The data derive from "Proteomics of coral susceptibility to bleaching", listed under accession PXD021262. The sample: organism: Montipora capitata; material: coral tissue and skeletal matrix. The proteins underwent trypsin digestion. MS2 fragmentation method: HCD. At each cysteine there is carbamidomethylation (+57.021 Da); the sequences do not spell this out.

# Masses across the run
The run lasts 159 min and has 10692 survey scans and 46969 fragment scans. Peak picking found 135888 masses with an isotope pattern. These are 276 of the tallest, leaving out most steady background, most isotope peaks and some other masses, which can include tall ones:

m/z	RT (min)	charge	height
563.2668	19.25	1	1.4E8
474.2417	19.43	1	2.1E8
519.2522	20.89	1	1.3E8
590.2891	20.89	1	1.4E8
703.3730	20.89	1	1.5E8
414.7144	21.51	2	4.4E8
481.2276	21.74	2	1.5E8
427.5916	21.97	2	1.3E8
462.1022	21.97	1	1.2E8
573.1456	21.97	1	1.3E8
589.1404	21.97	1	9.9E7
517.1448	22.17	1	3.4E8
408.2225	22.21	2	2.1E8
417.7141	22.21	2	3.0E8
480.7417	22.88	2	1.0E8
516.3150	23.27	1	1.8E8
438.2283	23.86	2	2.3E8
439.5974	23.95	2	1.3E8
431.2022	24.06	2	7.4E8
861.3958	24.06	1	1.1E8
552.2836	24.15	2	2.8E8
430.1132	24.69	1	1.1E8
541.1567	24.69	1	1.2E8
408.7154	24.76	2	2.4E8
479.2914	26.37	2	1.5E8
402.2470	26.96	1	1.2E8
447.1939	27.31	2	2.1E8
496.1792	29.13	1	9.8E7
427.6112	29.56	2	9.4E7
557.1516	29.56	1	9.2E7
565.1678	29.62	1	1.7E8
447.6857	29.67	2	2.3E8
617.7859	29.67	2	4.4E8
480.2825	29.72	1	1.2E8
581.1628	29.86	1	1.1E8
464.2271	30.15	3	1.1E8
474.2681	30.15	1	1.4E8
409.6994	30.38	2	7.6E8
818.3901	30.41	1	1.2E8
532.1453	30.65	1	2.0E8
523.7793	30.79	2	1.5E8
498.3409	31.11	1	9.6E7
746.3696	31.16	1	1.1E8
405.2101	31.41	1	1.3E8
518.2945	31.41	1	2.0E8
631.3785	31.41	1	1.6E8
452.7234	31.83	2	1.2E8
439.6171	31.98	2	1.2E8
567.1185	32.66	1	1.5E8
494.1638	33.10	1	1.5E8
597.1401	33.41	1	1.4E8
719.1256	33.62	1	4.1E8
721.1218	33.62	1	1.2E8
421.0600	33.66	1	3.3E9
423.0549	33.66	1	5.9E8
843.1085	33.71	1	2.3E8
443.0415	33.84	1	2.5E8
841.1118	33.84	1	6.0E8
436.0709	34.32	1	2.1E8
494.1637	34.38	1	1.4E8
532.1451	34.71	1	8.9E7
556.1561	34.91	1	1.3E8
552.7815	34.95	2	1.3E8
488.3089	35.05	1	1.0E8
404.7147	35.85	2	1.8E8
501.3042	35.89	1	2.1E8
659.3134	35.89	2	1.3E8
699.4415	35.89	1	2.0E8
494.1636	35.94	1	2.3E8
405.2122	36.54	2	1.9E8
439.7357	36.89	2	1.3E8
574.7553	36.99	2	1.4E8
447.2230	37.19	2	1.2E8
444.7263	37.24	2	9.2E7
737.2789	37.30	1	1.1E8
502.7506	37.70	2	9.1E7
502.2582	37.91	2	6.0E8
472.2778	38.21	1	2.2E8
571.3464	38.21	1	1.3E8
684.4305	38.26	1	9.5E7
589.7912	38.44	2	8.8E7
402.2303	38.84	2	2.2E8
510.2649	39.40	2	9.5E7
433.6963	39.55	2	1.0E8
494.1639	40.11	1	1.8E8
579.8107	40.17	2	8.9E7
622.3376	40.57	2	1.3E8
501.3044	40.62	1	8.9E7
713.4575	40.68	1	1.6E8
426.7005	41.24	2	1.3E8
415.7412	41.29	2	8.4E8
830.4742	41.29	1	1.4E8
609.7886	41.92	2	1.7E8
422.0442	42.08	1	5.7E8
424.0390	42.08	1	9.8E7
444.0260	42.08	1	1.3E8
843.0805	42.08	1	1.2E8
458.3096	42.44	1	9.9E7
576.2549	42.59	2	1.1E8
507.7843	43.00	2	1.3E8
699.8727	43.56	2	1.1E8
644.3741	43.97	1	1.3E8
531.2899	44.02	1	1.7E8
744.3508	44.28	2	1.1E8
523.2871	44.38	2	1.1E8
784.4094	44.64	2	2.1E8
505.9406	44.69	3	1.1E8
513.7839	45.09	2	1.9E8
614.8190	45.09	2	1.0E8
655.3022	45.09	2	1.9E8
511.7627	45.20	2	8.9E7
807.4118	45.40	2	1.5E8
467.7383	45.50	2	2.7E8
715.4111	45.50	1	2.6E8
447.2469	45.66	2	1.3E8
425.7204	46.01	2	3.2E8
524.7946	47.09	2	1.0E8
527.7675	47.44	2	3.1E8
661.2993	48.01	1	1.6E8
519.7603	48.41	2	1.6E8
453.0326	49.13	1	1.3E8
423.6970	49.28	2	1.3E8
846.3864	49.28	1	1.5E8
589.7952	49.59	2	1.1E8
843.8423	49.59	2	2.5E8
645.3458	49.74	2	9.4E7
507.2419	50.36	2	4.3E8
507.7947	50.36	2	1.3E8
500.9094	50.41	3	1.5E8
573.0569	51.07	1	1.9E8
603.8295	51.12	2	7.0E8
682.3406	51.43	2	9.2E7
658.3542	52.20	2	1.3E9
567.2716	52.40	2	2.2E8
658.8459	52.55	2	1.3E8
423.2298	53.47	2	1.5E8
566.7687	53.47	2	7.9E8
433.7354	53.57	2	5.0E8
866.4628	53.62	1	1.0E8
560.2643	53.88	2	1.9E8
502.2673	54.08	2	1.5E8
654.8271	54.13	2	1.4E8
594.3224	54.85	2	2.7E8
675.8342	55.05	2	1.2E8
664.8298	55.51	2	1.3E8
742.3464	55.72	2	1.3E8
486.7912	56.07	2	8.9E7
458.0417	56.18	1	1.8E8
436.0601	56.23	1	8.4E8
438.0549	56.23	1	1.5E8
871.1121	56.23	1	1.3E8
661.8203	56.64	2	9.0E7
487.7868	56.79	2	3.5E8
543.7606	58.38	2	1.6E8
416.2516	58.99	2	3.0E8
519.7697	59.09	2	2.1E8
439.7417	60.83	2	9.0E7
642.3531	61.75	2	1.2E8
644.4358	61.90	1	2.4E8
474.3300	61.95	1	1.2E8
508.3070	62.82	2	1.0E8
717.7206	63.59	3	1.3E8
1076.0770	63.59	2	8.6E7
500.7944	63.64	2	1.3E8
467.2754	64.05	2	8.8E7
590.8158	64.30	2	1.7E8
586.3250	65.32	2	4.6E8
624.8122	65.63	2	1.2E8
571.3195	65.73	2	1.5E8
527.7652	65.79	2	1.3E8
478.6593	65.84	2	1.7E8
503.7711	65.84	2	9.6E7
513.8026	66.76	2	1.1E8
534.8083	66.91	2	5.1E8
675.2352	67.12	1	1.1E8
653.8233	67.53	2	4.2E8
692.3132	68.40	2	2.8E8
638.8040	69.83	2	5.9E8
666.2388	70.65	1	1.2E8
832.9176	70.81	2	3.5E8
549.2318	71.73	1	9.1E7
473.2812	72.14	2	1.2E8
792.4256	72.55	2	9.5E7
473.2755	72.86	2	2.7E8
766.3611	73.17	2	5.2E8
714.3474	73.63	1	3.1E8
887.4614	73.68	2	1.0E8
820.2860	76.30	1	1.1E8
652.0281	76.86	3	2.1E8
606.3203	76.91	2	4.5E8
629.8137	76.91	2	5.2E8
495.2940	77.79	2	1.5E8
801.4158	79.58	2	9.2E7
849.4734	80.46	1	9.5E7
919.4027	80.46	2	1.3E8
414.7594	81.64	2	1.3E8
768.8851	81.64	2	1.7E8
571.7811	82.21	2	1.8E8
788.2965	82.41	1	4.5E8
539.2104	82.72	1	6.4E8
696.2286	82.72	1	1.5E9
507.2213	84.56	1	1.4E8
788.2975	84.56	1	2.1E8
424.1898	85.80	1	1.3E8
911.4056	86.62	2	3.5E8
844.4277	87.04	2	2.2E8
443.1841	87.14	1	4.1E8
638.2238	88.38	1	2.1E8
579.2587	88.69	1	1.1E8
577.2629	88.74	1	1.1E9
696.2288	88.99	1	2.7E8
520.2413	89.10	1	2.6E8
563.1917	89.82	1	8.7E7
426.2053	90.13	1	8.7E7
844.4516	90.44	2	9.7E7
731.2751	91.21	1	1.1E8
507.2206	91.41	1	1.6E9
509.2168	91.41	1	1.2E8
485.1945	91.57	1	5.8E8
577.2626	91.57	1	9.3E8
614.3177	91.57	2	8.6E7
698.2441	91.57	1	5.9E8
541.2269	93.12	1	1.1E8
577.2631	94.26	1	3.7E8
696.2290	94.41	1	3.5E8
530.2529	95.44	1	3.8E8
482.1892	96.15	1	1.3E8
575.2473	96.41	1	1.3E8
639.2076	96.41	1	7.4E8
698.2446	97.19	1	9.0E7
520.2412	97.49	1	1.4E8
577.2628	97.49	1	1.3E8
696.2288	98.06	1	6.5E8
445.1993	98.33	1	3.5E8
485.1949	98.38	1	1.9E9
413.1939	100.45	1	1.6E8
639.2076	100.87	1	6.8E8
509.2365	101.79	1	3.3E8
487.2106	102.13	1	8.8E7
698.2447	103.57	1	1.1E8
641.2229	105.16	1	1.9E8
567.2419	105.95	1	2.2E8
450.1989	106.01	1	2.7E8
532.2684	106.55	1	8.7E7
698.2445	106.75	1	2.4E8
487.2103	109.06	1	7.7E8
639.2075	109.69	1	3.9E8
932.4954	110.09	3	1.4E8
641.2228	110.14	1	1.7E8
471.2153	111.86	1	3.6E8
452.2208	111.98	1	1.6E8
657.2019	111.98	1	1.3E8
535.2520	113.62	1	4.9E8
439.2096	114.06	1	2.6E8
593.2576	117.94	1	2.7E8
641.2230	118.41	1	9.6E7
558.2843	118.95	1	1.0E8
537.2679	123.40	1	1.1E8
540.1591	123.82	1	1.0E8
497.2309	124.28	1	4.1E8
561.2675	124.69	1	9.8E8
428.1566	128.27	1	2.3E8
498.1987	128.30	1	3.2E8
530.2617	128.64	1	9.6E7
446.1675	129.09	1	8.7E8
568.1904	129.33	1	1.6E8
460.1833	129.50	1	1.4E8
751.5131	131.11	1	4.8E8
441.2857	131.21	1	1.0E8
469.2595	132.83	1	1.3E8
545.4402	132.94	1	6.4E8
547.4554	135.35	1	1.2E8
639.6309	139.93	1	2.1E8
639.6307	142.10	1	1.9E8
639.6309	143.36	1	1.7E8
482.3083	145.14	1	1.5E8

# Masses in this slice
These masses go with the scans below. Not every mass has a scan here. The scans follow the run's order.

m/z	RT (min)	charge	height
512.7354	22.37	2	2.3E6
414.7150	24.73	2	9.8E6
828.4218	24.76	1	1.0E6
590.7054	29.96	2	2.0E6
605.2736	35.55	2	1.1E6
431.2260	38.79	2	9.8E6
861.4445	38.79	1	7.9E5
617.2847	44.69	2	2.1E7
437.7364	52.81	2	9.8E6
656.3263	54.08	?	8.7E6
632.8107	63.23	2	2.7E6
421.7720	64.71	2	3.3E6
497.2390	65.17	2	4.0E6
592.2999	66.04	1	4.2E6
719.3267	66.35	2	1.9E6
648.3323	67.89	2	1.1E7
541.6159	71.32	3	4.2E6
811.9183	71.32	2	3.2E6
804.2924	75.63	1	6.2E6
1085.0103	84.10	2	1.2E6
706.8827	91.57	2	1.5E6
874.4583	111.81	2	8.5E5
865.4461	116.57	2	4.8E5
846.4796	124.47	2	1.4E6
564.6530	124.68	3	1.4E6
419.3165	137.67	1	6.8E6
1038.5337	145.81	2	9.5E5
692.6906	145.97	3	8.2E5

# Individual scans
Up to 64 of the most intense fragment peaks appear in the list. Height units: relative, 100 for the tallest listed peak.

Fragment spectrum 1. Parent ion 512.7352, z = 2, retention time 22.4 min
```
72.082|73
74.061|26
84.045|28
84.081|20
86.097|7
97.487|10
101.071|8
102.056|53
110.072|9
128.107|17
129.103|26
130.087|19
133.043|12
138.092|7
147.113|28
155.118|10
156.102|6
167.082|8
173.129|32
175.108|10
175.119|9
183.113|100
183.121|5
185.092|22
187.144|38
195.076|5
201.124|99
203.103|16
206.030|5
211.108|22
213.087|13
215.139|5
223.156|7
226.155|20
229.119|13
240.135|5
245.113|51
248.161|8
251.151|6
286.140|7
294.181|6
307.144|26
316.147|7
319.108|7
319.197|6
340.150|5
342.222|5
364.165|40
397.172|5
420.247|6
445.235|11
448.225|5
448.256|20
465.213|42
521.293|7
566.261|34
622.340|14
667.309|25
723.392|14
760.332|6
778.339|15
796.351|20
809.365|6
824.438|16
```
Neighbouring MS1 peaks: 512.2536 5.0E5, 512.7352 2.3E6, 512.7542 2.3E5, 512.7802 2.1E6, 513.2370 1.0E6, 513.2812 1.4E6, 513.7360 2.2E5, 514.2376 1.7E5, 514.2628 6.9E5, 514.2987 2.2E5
Peak labels: 147.113 y1 +K, 307.144 y2 +C, 364.165 y3 +G, 465.213 y4 +T, 566.261 y5 +T, 667.309 y6 +T, 796.351 y7 +E, 229.119 b2 +EV, 129.103 y1-H2O, 130.087 y1-NH3, 778.339 y7-H2O, 211.108 b2-H2O, 340.150 b3-H2O, 102.056 a1, 201.124 a2, 175.108 int TT-CO, 185.092 int TT-H2O, 203.103 int TT, 319.108 int TGC, 72.082 imm(V), 74.061 imm(T), 84.045 imm(E-H2O), 84.081 imm(K-NH3), 133.043 imm(C(cam))
Candidates:
1. EVETTTGCK - 99%

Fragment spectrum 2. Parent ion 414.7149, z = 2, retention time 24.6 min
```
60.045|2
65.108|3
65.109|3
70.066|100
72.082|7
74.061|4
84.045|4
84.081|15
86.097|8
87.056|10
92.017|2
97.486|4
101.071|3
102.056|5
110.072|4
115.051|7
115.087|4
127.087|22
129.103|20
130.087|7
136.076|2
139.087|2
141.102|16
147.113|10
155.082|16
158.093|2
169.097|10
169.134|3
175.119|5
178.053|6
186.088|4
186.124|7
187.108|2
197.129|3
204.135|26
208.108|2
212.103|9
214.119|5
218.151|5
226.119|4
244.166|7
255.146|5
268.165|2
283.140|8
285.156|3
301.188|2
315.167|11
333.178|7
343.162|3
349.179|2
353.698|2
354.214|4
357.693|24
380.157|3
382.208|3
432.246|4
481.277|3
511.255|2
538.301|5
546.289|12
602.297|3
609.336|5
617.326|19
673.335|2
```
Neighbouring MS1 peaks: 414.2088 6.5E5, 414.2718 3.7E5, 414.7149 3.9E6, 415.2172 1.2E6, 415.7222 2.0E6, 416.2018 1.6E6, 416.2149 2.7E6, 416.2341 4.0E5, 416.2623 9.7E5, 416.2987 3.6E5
Peak labels: 147.113 y1 +K, 204.135 y2 +G, 333.178 y3 +E, 432.246 y4 +V, 546.289 y5 +N, 617.326 y6 +A, 357.693 y7^2 +P, 115.051 b2 +GG, 212.103 b3 +P, 283.140 b4 +A, 129.103 y1-H2O, 130.087 y1-NH3, 186.124 y2-H2O, 187.108 y2-NH3, 315.167 y3-H2O, 349.179 y7-NH3^2, 380.157 b5-NH3, 87.056 a2, 255.146 a4, 127.087 int GP-CO, 141.102 int PA-CO, 155.082 int GP, 158.093 int AN-CO, 169.097 int PA, 186.088 int AN, 214.119 int NV, 226.119 int GPA, 285.156 int ANV, 343.162 int NVE, 382.208 int PANV, 511.255 int PANVE, 70.066 imm(P), 72.082 imm(V), 84.045 imm(E-H2O), 84.081 imm(K-NH3), 102.056 imm(E)
Candidates:
1. GGPANVEGK - 99%

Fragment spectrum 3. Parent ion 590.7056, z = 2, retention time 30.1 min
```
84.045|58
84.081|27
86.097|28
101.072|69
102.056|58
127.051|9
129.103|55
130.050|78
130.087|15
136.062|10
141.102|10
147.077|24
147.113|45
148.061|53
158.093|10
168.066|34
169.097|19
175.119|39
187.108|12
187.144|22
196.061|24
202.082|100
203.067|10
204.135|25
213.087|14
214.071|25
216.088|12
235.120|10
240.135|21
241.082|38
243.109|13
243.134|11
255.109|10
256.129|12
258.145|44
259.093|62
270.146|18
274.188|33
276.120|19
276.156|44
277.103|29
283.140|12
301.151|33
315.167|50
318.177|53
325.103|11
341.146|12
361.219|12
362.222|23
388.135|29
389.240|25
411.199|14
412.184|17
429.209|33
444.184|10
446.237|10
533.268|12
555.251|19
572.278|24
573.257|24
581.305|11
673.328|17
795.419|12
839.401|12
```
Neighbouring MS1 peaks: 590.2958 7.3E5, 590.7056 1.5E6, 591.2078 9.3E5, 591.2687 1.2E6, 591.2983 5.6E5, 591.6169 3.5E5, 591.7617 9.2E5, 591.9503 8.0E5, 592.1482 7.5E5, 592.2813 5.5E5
Peak labels: 148.061 y1 +E, 277.103 y2 +E, 259.093 b2 +EE, 388.135 b3 +E, 130.050 y1-H2O, 241.082 b2-H2O, 102.056 a1, 84.045 imm(E-H2O)
Candidates:
1. EEEEEEEEE - 95%

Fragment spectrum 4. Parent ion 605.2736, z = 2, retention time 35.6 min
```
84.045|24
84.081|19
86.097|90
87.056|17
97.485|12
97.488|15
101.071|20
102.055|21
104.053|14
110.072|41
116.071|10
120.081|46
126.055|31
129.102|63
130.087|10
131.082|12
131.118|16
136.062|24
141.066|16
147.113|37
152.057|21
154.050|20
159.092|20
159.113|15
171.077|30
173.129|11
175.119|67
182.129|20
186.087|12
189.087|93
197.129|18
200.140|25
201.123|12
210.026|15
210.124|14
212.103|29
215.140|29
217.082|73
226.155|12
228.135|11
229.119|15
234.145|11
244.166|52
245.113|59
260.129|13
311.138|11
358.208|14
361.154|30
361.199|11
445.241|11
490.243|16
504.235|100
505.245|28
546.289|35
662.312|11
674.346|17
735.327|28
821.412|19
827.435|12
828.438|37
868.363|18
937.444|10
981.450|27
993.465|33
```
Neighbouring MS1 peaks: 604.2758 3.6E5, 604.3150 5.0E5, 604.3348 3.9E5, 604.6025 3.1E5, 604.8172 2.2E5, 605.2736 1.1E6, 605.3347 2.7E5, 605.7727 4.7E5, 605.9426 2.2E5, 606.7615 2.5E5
Peak labels: 147.113 y1 +K, 244.166 y2 +P, 358.208 y3 +N, 445.241 y4 +S, 546.289 y5 +T, 674.346 y6 +Q, 821.412 y7 +F, 993.465 y9 +GD, 217.082 b2 +SE, 129.102 y1-H2O, 130.087 y1-NH3, 226.155 y2-H2O, 189.087 a2, 84.045 imm(E-H2O), 84.081 imm(K-NH3), 87.056 imm(N), 101.071 imm(Q), 102.055 imm(E), 120.081 imm(F)
Candidates:
1. SEGDFQTSNPK - 99%

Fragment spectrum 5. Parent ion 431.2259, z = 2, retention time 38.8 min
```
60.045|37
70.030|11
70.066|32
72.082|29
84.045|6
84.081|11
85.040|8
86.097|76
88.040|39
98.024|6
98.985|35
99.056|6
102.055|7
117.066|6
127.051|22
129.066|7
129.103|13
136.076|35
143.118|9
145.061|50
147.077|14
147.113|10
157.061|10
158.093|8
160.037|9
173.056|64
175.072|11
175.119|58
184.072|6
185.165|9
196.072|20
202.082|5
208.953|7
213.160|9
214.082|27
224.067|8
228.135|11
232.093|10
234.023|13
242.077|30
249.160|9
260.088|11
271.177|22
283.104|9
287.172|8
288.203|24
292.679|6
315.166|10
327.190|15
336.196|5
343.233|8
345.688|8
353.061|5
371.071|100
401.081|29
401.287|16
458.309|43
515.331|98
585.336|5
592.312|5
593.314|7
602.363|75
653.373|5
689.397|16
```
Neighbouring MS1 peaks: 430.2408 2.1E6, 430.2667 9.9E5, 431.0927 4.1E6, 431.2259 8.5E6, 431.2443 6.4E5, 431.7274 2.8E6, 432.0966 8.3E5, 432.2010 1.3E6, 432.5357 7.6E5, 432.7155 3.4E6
Peak labels: 175.119 y1 +R, 288.203 y2 +I, 401.287 y3 +I, 458.309 y4 +G, 515.331 y5 +G, 602.363 y6 +S, 689.397 y7 +S, 173.056 b2 +DG, 260.088 b3 +S, 158.093 y1-NH3, 271.177 y2-NH3, 585.336 y6-NH3, 292.679 y6-H2O^2, 336.196 y7-H2O^2, 242.077 b3-H2O, 88.040 a1, 145.061 a2, 232.093 a3, 147.077 int SS-CO, 157.061 int SS-H2O, 175.072 int SS, 184.072 int SGG-H2O, 202.082 int SGG, 228.135 int GGI, 315.166 int SGGI, 60.045 imm(S), 86.097 imm(L/I)
Candidates:
1. DGSSGGIIR - 99%

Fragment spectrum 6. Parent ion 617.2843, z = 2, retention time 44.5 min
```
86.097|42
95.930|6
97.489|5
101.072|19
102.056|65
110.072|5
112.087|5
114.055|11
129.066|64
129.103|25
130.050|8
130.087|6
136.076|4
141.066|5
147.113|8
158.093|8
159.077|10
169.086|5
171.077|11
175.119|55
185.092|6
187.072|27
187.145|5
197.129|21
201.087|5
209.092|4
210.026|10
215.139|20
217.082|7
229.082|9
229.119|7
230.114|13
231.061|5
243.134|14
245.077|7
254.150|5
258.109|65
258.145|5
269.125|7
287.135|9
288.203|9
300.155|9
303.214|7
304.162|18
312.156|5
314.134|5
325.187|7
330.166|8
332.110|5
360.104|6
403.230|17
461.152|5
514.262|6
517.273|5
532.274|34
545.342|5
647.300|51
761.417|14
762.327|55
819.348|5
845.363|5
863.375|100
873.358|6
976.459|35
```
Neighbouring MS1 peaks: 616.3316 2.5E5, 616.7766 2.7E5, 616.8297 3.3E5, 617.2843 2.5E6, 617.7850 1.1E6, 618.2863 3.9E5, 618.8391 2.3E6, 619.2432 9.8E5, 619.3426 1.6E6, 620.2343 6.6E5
Peak labels: none
Candidates: unassigned

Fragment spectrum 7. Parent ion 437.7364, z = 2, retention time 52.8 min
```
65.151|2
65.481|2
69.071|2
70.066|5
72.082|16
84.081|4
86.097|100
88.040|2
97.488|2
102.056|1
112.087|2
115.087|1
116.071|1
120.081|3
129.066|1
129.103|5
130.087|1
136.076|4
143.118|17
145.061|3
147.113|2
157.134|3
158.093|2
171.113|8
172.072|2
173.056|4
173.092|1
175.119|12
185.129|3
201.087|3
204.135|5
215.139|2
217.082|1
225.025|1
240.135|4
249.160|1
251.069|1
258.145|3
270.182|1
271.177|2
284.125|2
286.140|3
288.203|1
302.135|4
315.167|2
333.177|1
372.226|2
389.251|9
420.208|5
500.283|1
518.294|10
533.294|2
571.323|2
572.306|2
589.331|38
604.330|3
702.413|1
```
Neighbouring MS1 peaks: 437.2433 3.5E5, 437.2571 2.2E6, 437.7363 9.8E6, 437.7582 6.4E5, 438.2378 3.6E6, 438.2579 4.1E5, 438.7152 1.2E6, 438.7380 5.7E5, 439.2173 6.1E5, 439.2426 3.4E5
Peak labels: 175.119 y1 +R, 288.203 y2 +L, 389.251 y3 +T, 518.294 y4 +E, 589.331 y5 +A, 702.413 y6 +L, 173.056 b2 +DG, 286.140 b3 +L, 158.093 y1-NH3, 271.177 y2-NH3, 372.226 y3-NH3, 500.283 y4-H2O, 571.323 y5-H2O, 572.306 y5-NH3, 88.040 a1, 145.061 a2, 258.145 a3, 143.118 int GL-CO, 157.134 int LA-CO, 171.113 int GL, 173.092 int AE-CO, 185.129 int LA, 201.087 int AE, 215.139 int TL, 284.125 int AET-H2O, 302.135 int AET, 86.097 imm(L/I), 102.056 imm(E), 112.087 imm(R-NH3)
Candidates:
1. DGLAETLR - 98%

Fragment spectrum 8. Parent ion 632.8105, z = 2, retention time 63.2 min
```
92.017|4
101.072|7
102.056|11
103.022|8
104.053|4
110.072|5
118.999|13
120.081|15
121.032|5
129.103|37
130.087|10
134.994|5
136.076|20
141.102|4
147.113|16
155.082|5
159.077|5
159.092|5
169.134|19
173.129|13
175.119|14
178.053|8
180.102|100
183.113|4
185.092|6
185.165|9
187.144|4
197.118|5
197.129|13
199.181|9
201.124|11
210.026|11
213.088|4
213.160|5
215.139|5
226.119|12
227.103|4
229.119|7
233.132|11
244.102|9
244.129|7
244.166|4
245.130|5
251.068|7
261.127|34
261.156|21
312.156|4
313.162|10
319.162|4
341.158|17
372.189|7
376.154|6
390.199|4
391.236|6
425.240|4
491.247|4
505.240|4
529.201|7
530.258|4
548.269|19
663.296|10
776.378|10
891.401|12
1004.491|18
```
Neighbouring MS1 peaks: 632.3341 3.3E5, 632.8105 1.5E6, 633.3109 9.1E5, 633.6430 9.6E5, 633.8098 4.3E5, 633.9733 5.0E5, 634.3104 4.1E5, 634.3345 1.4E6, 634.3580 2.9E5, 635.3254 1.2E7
Peak labels: 147.113 y1 +K, 261.156 y2 +N, 390.199 y3 +E, 491.247 y4 +T, 548.269 y5 +G, 663.296 y6 +D, 776.378 y7 +L, 891.401 y8 +D, 1004.491 y9 +L, 261.127 b2 +IM[Oxidation], 129.103 y1-H2O, 130.087 y1-NH3, 244.129 y2-NH3, 372.189 y3-H2O, 530.258 y5-H2O, 197.129 b2-CH4SO, 425.240 b4-CH4SO, 233.132 a2, 376.154 int M[Oxidation]LD, 102.056 imm(E), 104.053 imm(M)
Candidates:
1. IM[Oxidation]LDLDGTENK - 90%
2. LM[Oxidation]LDLDGTENK - 10%
These differ only by I and L, which have the same mass.

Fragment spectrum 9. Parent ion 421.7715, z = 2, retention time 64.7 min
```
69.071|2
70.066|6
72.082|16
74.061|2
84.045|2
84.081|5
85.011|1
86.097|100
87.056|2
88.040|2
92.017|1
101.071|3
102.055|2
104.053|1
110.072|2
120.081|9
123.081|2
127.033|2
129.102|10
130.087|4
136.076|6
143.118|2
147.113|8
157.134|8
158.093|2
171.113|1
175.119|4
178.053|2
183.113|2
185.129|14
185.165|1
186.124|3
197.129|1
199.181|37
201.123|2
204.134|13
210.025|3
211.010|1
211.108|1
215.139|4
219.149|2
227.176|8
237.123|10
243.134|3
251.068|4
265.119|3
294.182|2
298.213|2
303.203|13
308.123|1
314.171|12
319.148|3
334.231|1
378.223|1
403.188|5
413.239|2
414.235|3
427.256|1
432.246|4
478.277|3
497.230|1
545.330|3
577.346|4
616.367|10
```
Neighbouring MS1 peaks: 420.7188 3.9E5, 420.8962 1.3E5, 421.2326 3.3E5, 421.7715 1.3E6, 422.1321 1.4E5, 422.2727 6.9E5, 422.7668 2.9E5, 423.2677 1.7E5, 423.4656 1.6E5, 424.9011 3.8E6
Peak labels: 147.113 y1 +K, 204.134 y2 +G, 303.203 y3 +V, 432.246 y4 +E, 545.330 y5 +L, 616.367 y6 +A, 227.176 b2 +LI, 298.213 b3 +A, 129.102 y1-H2O, 130.087 y1-NH3, 186.124 y2-H2O, 414.235 y4-H2O, 199.181 a2, 157.134 int IA-CO, 185.129 int IA, 215.139 int LE-CO, 243.134 int LE, 314.171 int ALE, 413.239 int ALEV, 427.256 int IALE, 72.082 imm(V), 84.045 imm(E-H2O), 84.081 imm(K-NH3), 86.097 imm(L/I), 102.055 imm(E)
Candidates:
1. LIALEVGK - 99%

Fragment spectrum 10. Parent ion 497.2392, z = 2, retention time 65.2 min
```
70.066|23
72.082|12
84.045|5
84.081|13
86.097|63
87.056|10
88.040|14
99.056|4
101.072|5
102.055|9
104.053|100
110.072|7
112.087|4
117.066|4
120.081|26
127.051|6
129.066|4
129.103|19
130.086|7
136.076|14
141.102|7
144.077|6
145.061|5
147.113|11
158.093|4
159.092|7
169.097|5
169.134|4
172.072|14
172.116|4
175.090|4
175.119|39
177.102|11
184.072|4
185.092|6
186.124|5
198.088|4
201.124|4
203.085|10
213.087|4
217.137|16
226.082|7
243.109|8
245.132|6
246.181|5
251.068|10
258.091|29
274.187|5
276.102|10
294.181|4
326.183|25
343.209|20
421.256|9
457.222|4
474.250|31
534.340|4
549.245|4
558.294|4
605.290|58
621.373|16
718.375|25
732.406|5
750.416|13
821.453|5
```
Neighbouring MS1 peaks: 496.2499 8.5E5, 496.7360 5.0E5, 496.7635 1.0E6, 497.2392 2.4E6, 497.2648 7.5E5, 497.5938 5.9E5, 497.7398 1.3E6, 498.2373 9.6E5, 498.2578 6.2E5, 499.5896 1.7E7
Peak labels: 175.119 y1 +R, 343.209 y3 +PA, 474.250 y4 +M, 605.290 y5 +M, 718.375 y6 +L, 145.061 b2 +GS, 276.102 b3 +M, 158.093 y1-NH3, 326.183 y3-NH3, 457.222 y4-NH3, 127.051 b2-H2O, 258.091 b3-H2O, 117.066 a2, 141.102 int PA-CO, 169.097 int PA, 217.137 int ML-CO, 245.132 int ML, 70.066 imm(P), 86.097 imm(L/I), 104.053 imm(M), 112.087 imm(R-NH3)
Candidates:
1. GSMLMMPAR - 99%

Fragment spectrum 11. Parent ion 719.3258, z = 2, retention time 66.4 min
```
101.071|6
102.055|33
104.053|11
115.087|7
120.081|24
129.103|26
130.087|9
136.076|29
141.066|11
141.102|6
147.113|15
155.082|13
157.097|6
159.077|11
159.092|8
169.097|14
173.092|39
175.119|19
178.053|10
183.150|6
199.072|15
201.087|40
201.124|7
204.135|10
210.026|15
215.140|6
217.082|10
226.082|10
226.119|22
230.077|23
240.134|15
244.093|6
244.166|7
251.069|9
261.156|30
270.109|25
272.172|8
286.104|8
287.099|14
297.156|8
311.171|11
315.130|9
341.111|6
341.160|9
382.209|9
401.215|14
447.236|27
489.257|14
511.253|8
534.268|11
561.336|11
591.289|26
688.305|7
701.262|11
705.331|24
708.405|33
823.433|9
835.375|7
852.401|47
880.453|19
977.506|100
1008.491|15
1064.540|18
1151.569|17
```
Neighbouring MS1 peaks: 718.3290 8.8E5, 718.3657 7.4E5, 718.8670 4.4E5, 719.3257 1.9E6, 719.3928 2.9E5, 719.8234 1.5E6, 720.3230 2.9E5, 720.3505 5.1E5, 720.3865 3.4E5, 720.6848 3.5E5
Peak labels: 147.113 y1 +K, 204.135 y2 +G, 261.156 y3 +G, 447.236 y4 +W, 534.268 y5 +S, 591.289 y6 +G, 705.331 y7 +N, 852.401 y8 +F, 1008.491 y10 +GV, 201.087 b2 +AE, 315.130 b3 +N, 129.103 y1-H2O, 130.087 y1-NH3, 688.305 y7-NH3, 835.375 y8-NH3, 173.092 a2, 287.099 int NDG, 102.055 imm(E), 120.081 imm(F), 159.092 imm(W)
Candidates:
1. AENDGVFNGSWGGK - 99%

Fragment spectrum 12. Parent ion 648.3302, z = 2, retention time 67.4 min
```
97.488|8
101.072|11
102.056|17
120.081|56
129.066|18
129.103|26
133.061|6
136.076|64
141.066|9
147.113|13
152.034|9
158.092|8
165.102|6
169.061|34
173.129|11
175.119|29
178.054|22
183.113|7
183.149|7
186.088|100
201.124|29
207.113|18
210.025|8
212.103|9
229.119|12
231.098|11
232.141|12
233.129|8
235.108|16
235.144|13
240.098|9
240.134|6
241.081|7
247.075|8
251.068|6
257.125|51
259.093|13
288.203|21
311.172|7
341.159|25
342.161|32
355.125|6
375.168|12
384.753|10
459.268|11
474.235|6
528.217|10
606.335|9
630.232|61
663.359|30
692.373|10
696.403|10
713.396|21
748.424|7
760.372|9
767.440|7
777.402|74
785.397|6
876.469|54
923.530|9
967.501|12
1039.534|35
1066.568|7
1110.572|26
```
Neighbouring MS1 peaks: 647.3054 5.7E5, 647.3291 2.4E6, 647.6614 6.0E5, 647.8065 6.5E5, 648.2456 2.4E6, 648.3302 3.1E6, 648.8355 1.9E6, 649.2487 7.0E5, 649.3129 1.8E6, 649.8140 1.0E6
Peak labels: 175.119 y1 +R, 232.141 y2 +G, 459.268 y4 +NI, 606.335 y5 +F, 663.359 y6 +G, 777.402 y7 +N, 876.469 y8 +V, 1039.534 y9 +Y, 1110.572 y10 +A, 186.088 b2 +GQ, 257.125 b3 +A, 760.372 y7-NH3, 169.061 b2-NH3, 240.098 b3-NH3, 158.092 a2, 207.113 int AY-CO, 235.108 int AY, 101.072 imm(Q), 120.081 imm(F), 136.076 imm(Y)
Candidates:
1. GQAYVNGFNIGR - 50%
2. GQAYVNGFNLGR - 50%
These differ only by I and L, which have the same mass.

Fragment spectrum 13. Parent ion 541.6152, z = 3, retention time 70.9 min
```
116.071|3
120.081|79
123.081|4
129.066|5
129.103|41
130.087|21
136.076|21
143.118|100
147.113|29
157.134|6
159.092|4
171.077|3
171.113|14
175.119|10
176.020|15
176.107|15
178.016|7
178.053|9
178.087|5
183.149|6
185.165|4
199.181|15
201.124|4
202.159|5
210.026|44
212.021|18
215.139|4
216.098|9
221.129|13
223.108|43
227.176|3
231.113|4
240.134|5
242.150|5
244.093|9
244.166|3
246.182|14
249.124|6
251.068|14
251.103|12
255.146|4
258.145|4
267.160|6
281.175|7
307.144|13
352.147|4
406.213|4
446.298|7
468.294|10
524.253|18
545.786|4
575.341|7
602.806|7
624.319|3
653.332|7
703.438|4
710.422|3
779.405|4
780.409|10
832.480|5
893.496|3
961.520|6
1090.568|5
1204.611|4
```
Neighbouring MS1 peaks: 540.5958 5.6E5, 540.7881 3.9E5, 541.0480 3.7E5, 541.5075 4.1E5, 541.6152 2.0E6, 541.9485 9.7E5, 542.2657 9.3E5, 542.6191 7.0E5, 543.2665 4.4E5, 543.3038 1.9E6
Peak labels: 147.113 y1 +K, 246.182 y2 +V, 446.298 y4 +SI, 575.341 y5 +E, 703.438 y6 +K, 832.480 y7 +E, 961.520 y8 +E, 1090.568 y9 +E, 545.786 y9^2, 1204.611 y10 +N, 602.806 y10^2, 653.332 y11^2 +T, 171.113 b2 +GI, 129.103 y1-H2O, 130.087 y1-NH3, 215.139 y4-NH3^2, 143.118 a2, 201.124 int SI, 216.098 int TN, 221.129 int FT-CO, 231.113 int FT-H2O, 240.134 int EK-H2O, 244.093 int NE, 249.124 int FT, 258.145 int EK, 120.081 imm(F)
Candidates:
1. GIFTNEEEKESIVK - 99%

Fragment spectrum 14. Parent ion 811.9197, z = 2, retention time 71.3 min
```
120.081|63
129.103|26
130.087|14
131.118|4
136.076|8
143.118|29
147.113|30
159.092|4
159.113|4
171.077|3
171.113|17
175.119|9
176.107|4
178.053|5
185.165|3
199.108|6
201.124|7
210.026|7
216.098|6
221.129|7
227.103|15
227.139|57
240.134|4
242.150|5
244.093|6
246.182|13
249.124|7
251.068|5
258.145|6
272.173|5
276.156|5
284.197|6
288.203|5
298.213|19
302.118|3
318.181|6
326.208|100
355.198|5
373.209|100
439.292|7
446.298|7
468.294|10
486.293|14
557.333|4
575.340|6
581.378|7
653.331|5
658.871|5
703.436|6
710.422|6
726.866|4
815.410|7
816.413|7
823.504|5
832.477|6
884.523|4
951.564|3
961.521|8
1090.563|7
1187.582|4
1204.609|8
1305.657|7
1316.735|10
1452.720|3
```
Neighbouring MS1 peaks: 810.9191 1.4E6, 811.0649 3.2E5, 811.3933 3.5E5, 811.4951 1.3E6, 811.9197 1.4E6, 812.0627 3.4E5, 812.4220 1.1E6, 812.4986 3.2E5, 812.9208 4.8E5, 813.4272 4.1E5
The same neutral mass as scan 13, at another charge and at about the same time. Shared peaks include that scan's y4, y5, y6, y7, y8, y9, y10 and y11^2.
Peak labels: 147.113 y1 +K, 246.182 y2 +V, 446.298 y4 +SI, 575.340 y5 +E, 703.436 y6 +K, 832.477 y7 +E, 961.521 y8 +E, 1090.563 y9 +E, 1204.609 y10 +N, 1305.657 y11 +T, 653.331 y11^2, 1452.720 y12 +F, 726.866 y12^2, 171.113 b2 +GI, 318.181 b3 +F, 129.103 y1-H2O, 130.087 y1-NH3, 557.333 y5-H2O, 1187.582 y10-NH3, 143.118 a2, 120.081 imm(F)
Candidates:
1. GIFTNEEEKESIVK - 99%

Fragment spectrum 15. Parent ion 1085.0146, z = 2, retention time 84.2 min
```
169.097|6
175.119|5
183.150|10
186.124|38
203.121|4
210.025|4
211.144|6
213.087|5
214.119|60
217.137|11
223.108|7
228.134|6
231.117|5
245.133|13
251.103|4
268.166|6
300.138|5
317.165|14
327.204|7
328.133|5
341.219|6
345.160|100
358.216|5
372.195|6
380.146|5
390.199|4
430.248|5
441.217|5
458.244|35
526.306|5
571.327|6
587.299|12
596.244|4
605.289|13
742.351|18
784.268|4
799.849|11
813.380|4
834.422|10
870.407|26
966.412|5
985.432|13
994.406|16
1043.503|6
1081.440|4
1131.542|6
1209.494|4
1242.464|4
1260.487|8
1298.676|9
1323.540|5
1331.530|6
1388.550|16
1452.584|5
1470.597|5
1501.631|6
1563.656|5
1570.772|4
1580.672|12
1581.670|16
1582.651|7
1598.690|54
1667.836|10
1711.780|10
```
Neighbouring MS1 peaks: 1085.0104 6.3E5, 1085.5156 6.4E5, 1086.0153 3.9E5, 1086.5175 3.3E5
Peak labels: 390.199 y3 +NEK, 605.289 y5 +SQ, 742.351 y6 +H, 813.380 y7 +A, 870.407 y8 +G, 985.432 y9 +D, 1260.487 y11 +CD, 1331.530 y12 +A, 1388.550 y13 +G, 1501.631 y14 +L, 1598.690 y15 +P, 799.849 y15^2, 1711.780 y16 +L, 214.119 b2 +NV, 345.160 b3 +M, 458.244 b4 +L, 571.327 b5 +L, 1580.672 y15-H2O, 1581.670 y15-NH3, 328.133 b3-NH3, 441.217 b4-NH3, 186.124 a2, 317.165 a3, 430.248 a4, 183.150 int LP-CO, 203.121 int VM-CO, 211.144 int LP, 217.137 int ML-CO, 231.117 int VM, 245.133 int ML, 268.166 int PLG, 358.216 int MLL
Candidates:
1. NVMLLPLGACDDGAHSQNEK - 99%

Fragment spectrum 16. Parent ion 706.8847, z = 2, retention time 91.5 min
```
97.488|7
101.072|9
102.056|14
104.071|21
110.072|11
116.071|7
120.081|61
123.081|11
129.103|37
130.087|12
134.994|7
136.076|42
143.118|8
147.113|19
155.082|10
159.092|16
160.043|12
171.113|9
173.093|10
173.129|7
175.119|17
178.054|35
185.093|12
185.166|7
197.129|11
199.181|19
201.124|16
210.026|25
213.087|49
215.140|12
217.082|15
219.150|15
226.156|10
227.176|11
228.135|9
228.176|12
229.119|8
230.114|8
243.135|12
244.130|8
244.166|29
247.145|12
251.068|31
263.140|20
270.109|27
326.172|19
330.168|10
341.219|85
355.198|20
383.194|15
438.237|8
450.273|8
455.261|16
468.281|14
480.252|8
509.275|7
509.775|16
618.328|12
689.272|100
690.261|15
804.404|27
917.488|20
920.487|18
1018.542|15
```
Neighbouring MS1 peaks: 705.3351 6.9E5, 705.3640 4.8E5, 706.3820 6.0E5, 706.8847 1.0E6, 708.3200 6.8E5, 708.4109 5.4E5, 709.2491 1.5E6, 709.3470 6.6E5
Peak labels: 147.113 y1 +K, 244.166 y2 +P, 341.219 y3 +P, 455.261 y4 +N, 618.328 y5 +Y, 804.404 y6 +W, 917.488 y7 +L, 171.113 b2 +LG, 383.194 b4 +PD, 129.103 y1-H2O, 130.087 y1-NH3, 226.156 y2-H2O, 438.237 y4-NH3, 143.118 a2, 355.198 a4, 270.109 int GPD, 326.172 int PDI, 136.076 imm(Y), 159.092 imm(W)
Candidates:
1. LGPDILWYNPPK - 99%

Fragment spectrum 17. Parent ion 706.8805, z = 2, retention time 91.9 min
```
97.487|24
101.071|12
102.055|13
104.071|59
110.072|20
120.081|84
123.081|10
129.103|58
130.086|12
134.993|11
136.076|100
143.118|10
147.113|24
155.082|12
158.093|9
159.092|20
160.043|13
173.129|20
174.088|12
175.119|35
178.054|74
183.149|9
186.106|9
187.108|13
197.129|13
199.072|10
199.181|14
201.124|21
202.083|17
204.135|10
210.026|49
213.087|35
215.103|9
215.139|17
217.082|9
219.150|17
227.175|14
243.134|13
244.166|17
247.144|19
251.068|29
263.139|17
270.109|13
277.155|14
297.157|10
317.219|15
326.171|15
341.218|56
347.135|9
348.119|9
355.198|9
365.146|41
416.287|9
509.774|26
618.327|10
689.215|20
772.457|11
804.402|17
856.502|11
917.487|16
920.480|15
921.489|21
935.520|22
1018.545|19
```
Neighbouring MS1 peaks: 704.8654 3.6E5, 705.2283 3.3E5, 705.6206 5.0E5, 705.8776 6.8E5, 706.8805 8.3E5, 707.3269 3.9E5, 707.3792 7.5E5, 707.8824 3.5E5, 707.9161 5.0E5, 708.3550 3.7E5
The same precursor as scan 16 and at about the same time. Recurring here: that scan's y1, y2, y3, y5, y6 and y7.
Peak labels: 147.113 y1 +K, 244.166 y2 +P, 341.218 y3 +P, 618.327 y5 +YN, 804.402 y6 +W, 917.487 y7 +L, 129.103 y1-H2O, 130.086 y1-NH3, 143.118 a2, 270.109 int GPD, 326.171 int PDI, 136.076 imm(Y), 159.092 imm(W)
Candidates:
1. LGPDILWYNPPK - 90%

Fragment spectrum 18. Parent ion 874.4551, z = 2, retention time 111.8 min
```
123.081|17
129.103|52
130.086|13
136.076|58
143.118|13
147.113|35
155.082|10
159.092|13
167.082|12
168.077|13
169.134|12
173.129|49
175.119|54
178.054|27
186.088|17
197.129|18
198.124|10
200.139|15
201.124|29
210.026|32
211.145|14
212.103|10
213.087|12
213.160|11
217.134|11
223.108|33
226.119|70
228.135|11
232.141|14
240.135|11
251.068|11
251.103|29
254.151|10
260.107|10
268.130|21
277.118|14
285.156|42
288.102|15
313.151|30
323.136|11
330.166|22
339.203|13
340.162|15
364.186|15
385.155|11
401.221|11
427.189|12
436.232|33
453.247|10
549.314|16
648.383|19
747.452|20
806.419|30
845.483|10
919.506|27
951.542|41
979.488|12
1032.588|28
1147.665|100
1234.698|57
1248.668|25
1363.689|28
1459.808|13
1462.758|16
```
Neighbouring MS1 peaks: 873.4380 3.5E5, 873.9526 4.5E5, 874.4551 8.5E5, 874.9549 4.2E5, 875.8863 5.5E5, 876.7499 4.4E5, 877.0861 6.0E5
Peak labels: 175.119 y1 +R, 806.419 y7, 919.506 y8 +L, 1032.588 y9 +I, 1248.668 y11 +TD, 1363.689 y12 +D, 1462.758 y13 +V, 186.088 b2 +QG, 285.156 b3 +V, 168.077 b2-H2O, 268.130 b3-NH3, 330.166 int TDI
Candidates:
1. QGVVDTDILSVMNSIR selected as M+1 - 90%

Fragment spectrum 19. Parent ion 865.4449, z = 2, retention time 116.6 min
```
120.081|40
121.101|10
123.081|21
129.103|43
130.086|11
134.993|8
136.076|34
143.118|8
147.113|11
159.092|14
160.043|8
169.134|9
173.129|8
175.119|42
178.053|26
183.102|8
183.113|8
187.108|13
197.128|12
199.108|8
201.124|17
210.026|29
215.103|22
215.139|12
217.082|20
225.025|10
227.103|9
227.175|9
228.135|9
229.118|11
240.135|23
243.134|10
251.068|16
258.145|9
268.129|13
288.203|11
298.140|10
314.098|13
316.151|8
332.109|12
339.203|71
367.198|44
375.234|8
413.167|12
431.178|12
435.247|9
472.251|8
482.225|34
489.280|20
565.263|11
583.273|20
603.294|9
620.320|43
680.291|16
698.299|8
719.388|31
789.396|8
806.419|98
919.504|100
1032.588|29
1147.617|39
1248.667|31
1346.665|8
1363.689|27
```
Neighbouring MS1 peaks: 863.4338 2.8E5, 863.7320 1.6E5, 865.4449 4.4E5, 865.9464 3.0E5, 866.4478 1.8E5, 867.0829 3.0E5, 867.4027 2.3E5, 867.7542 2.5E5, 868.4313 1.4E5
Peak labels: 175.119 y1 +R, 288.203 y2 +I, 375.234 y3 +S, 489.280 y4 +N, 620.320 y5 +M, 719.388 y6 +V, 806.419 y7 +S, 919.504 y8 +L, 1032.588 y9 +I, 1147.617 y10 +D, 1248.667 y11 +T, 1363.689 y12 +D, 268.129 b3 +[Gln->pyro-Glu]-QGV, 367.198 b4 +V, 482.225 b5 +D, 583.273 b6 +T, 698.299 b7 +D, 472.251 y4-NH3, 603.294 y5-NH3, 789.396 y7-NH3, 1346.665 y12-NH3, 565.263 b6-H2O, 680.291 b7-H2O, 240.135 a3, 339.203 a4, 173.129 int LS-CO, 183.113 int LS-H2O, 187.108 int SV, 201.124 int LS, 215.103 int VD, 217.082 int DT, 227.175 int IL, 229.118 int DI, 298.140 int VDT-H2O, 314.098 int DTD-H2O, 316.151 int VDT, 332.109 int DTD, 431.178 int VDTD
Candidates:
1. [Gln->pyro-Glu]-QGVVDTDILSVMNSIR - 99%

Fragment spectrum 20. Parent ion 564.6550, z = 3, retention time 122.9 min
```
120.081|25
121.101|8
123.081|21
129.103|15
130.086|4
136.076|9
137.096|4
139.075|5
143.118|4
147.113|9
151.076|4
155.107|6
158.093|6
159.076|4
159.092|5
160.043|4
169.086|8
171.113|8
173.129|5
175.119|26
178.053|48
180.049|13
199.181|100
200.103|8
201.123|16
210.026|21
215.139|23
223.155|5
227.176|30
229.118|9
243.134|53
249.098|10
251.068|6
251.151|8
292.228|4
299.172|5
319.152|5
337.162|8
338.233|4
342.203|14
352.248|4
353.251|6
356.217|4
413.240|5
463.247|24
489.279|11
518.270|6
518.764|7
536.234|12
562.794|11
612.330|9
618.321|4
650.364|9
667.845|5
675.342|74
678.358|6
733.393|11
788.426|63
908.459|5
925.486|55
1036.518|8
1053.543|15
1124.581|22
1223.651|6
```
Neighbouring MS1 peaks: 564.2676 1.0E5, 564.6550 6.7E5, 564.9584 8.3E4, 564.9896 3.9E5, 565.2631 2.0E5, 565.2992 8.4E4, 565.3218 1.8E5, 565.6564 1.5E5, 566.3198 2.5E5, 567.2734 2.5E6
Peak labels: 175.119 y1 +R, 489.279 y4 +NTV, 618.321 y5 +E, 675.342 y6 +G, 788.426 y7 +L, 925.486 y8 +H, 463.247 y8^2, 1053.543 y9 +Q, 1124.581 y10 +A, 562.794 y10^2, 1223.651 y11 +V, 612.330 y11^2, 733.393 y13^2 +LE, 227.176 b2 +LI, 158.093 y1-NH3, 908.459 y8-NH3, 1036.518 y9-NH3, 518.270 y9-H2O^2, 518.764 y9-NH3^2, 667.845 y12-H2O^2, 199.181 a2, 143.118 int VA-CO, 171.113 int VA, 173.129 int TV-CO, 200.103 int AQ, 201.123 int TV, 215.139 int LE-CO, 223.155 int HL-CO, 229.118 int EV, 243.134 int LE, 251.151 int HL, 299.172 int VAQ, 337.162 int AQH, 342.203 int LEV, 356.217 int ILE, 413.240 int LEVA
Candidates:
1. LILEVAQHLGENTVR - 99%

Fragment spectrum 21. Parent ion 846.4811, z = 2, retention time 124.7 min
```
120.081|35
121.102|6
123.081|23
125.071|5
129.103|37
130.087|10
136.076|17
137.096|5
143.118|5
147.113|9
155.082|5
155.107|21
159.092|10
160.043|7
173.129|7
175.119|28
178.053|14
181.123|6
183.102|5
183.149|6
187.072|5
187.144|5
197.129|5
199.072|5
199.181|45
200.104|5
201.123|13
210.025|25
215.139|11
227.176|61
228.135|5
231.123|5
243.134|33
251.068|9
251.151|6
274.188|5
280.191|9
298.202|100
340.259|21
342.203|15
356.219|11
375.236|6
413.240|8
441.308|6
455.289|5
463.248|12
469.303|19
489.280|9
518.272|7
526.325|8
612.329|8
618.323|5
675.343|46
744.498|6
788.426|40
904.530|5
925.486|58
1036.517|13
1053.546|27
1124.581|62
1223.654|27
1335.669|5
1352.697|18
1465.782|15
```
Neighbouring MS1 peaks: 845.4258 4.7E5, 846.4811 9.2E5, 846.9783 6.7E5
Same neutral mass as scan 20, at another charge, but 2 min later. Recurring here: that scan's y6, y7, y8, y8^2, y9, y10, y11 and y11^2.
Peak labels: 175.119 y1 +R, 274.188 y2 +V, 375.236 y3 +T, 489.280 y4 +N, 618.323 y5 +E, 675.343 y6 +G, 788.426 y7 +L, 925.486 y8 +H, 463.248 y8^2, 1053.546 y9 +Q, 1124.581 y10 +A, 1223.654 y11 +V, 612.329 y11^2, 1352.697 y12 +E, 1465.782 y13 +L, 227.176 b2 +LI, 340.259 b3 +L, 469.303 b4 +E, 904.530 b8, 1036.517 y9-NH3, 518.272 y9-H2O^2, 1335.669 y12-NH3, 199.181 a2, 441.308 a4, 173.129 int TV-CO, 187.072 int GE, 200.104 int AQ, 201.123 int TV, 215.139 int LE-CO, 243.134 int LE, 251.151 int HL, 342.203 int LEV, 356.219 int ILE, 413.240 int LEVA, 455.289 int ILEV
Candidates:
1. LILEVAQHLGENTVR - 99%

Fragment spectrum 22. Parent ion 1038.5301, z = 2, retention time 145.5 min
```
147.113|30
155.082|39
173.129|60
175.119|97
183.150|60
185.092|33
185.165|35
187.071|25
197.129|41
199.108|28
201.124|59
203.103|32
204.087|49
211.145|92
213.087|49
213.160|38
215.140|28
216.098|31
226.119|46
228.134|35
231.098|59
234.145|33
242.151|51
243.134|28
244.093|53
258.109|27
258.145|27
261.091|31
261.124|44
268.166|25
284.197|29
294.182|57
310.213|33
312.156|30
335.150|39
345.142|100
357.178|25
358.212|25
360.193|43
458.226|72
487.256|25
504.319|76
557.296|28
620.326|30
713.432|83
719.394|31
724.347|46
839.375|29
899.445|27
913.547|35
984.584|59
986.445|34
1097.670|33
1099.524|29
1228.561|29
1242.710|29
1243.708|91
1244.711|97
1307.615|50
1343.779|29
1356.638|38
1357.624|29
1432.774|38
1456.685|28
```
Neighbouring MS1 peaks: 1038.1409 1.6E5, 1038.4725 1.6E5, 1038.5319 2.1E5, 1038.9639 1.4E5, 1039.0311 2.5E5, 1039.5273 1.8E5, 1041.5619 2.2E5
Peak labels: 147.113 y1 +K, 234.145 y2 +S, 620.326 y6, 719.394 y7 +V, 1307.615 y13, 345.142 b3 +TDQ, 458.226 b4 +I, 557.296 b5 +V
Candidates:
1. TDQIVIVGDQSSNVTGEVSK - 90%

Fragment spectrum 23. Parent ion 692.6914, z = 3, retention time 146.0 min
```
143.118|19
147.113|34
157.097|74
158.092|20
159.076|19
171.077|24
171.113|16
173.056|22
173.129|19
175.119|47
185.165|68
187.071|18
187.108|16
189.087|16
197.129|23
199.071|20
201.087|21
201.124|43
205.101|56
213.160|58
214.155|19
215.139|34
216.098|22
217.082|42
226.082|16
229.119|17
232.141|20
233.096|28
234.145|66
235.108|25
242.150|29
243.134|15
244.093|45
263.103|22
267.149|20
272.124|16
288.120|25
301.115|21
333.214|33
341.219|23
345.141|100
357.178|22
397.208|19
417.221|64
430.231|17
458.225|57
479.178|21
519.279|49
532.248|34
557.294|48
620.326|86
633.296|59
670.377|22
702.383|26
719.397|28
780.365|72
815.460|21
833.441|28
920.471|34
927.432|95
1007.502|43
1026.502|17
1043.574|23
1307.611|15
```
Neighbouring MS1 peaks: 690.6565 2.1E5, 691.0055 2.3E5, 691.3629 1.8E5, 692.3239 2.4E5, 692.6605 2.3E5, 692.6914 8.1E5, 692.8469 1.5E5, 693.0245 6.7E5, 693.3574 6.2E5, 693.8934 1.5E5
The same neutral mass as scan 22, at another charge and at about the same time. The peaks in common include that scan's b3, b4, b5, y1, y2, y6, y7 and y13.
Peak labels: 147.113 y1 +K, 234.145 y2 +S, 333.214 y3 +V, 519.279 y5 +GE, 620.326 y6 +T, 719.397 y7 +V, 833.441 y8 +N, 417.221 y8^2, 920.471 y9 +S, 1007.502 y10 +S, 1307.611 y13 +GDQ, 217.082 b2 +TD, 345.141 b3 +Q, 458.225 b4 +I, 557.294 b5 +V, 670.377 b6 +I, 199.071 b2-H2O, 189.087 a2, 430.231 a4, 272.124 int VGD, 288.120 int TGE, 301.115 int GDQ, 341.219 int QIV, 357.178 int DQI
Candidates:
1. TDQIVIVGDQSSNVTGEVSK - 99%

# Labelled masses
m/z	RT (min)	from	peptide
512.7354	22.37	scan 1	EVETTTGCK
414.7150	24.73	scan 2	GGPANVEGK
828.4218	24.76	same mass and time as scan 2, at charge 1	GGPANVEGK
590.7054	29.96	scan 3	EEEEEEEEE
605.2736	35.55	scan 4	SEGDFQTSNPK
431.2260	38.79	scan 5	DGSSGGIIR
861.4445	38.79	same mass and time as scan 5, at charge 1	DGSSGGIIR
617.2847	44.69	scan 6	no label
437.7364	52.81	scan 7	DGLAETLR
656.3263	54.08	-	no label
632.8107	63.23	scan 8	IM[Oxidation]LDLDGTENK
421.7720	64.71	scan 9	LIALEVGK
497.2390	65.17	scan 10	GSMLMMPAR
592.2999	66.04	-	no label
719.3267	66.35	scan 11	AENDGVFNGSWGGK
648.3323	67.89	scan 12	GQAYVNGFNIGR (I or L uncertain)
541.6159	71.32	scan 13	GIFTNEEEKESIVK
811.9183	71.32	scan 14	GIFTNEEEKESIVK
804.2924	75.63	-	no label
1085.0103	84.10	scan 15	NVMLLPLGACDDGAHSQNEK
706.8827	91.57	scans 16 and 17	LGPDILWYNPPK
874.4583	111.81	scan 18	QGVVDTDILSVMNSIR selected as M+1
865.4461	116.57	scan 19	[Gln->pyro-Glu]-QGVVDTDILSVMNSIR
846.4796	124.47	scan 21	LILEVAQHLGENTVR
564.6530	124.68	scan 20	LILEVAQHLGENTVR
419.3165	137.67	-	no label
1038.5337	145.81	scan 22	TDQIVIVGDQSSNVTGEVSK
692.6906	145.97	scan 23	TDQIVIVGDQSSNVTGEVSK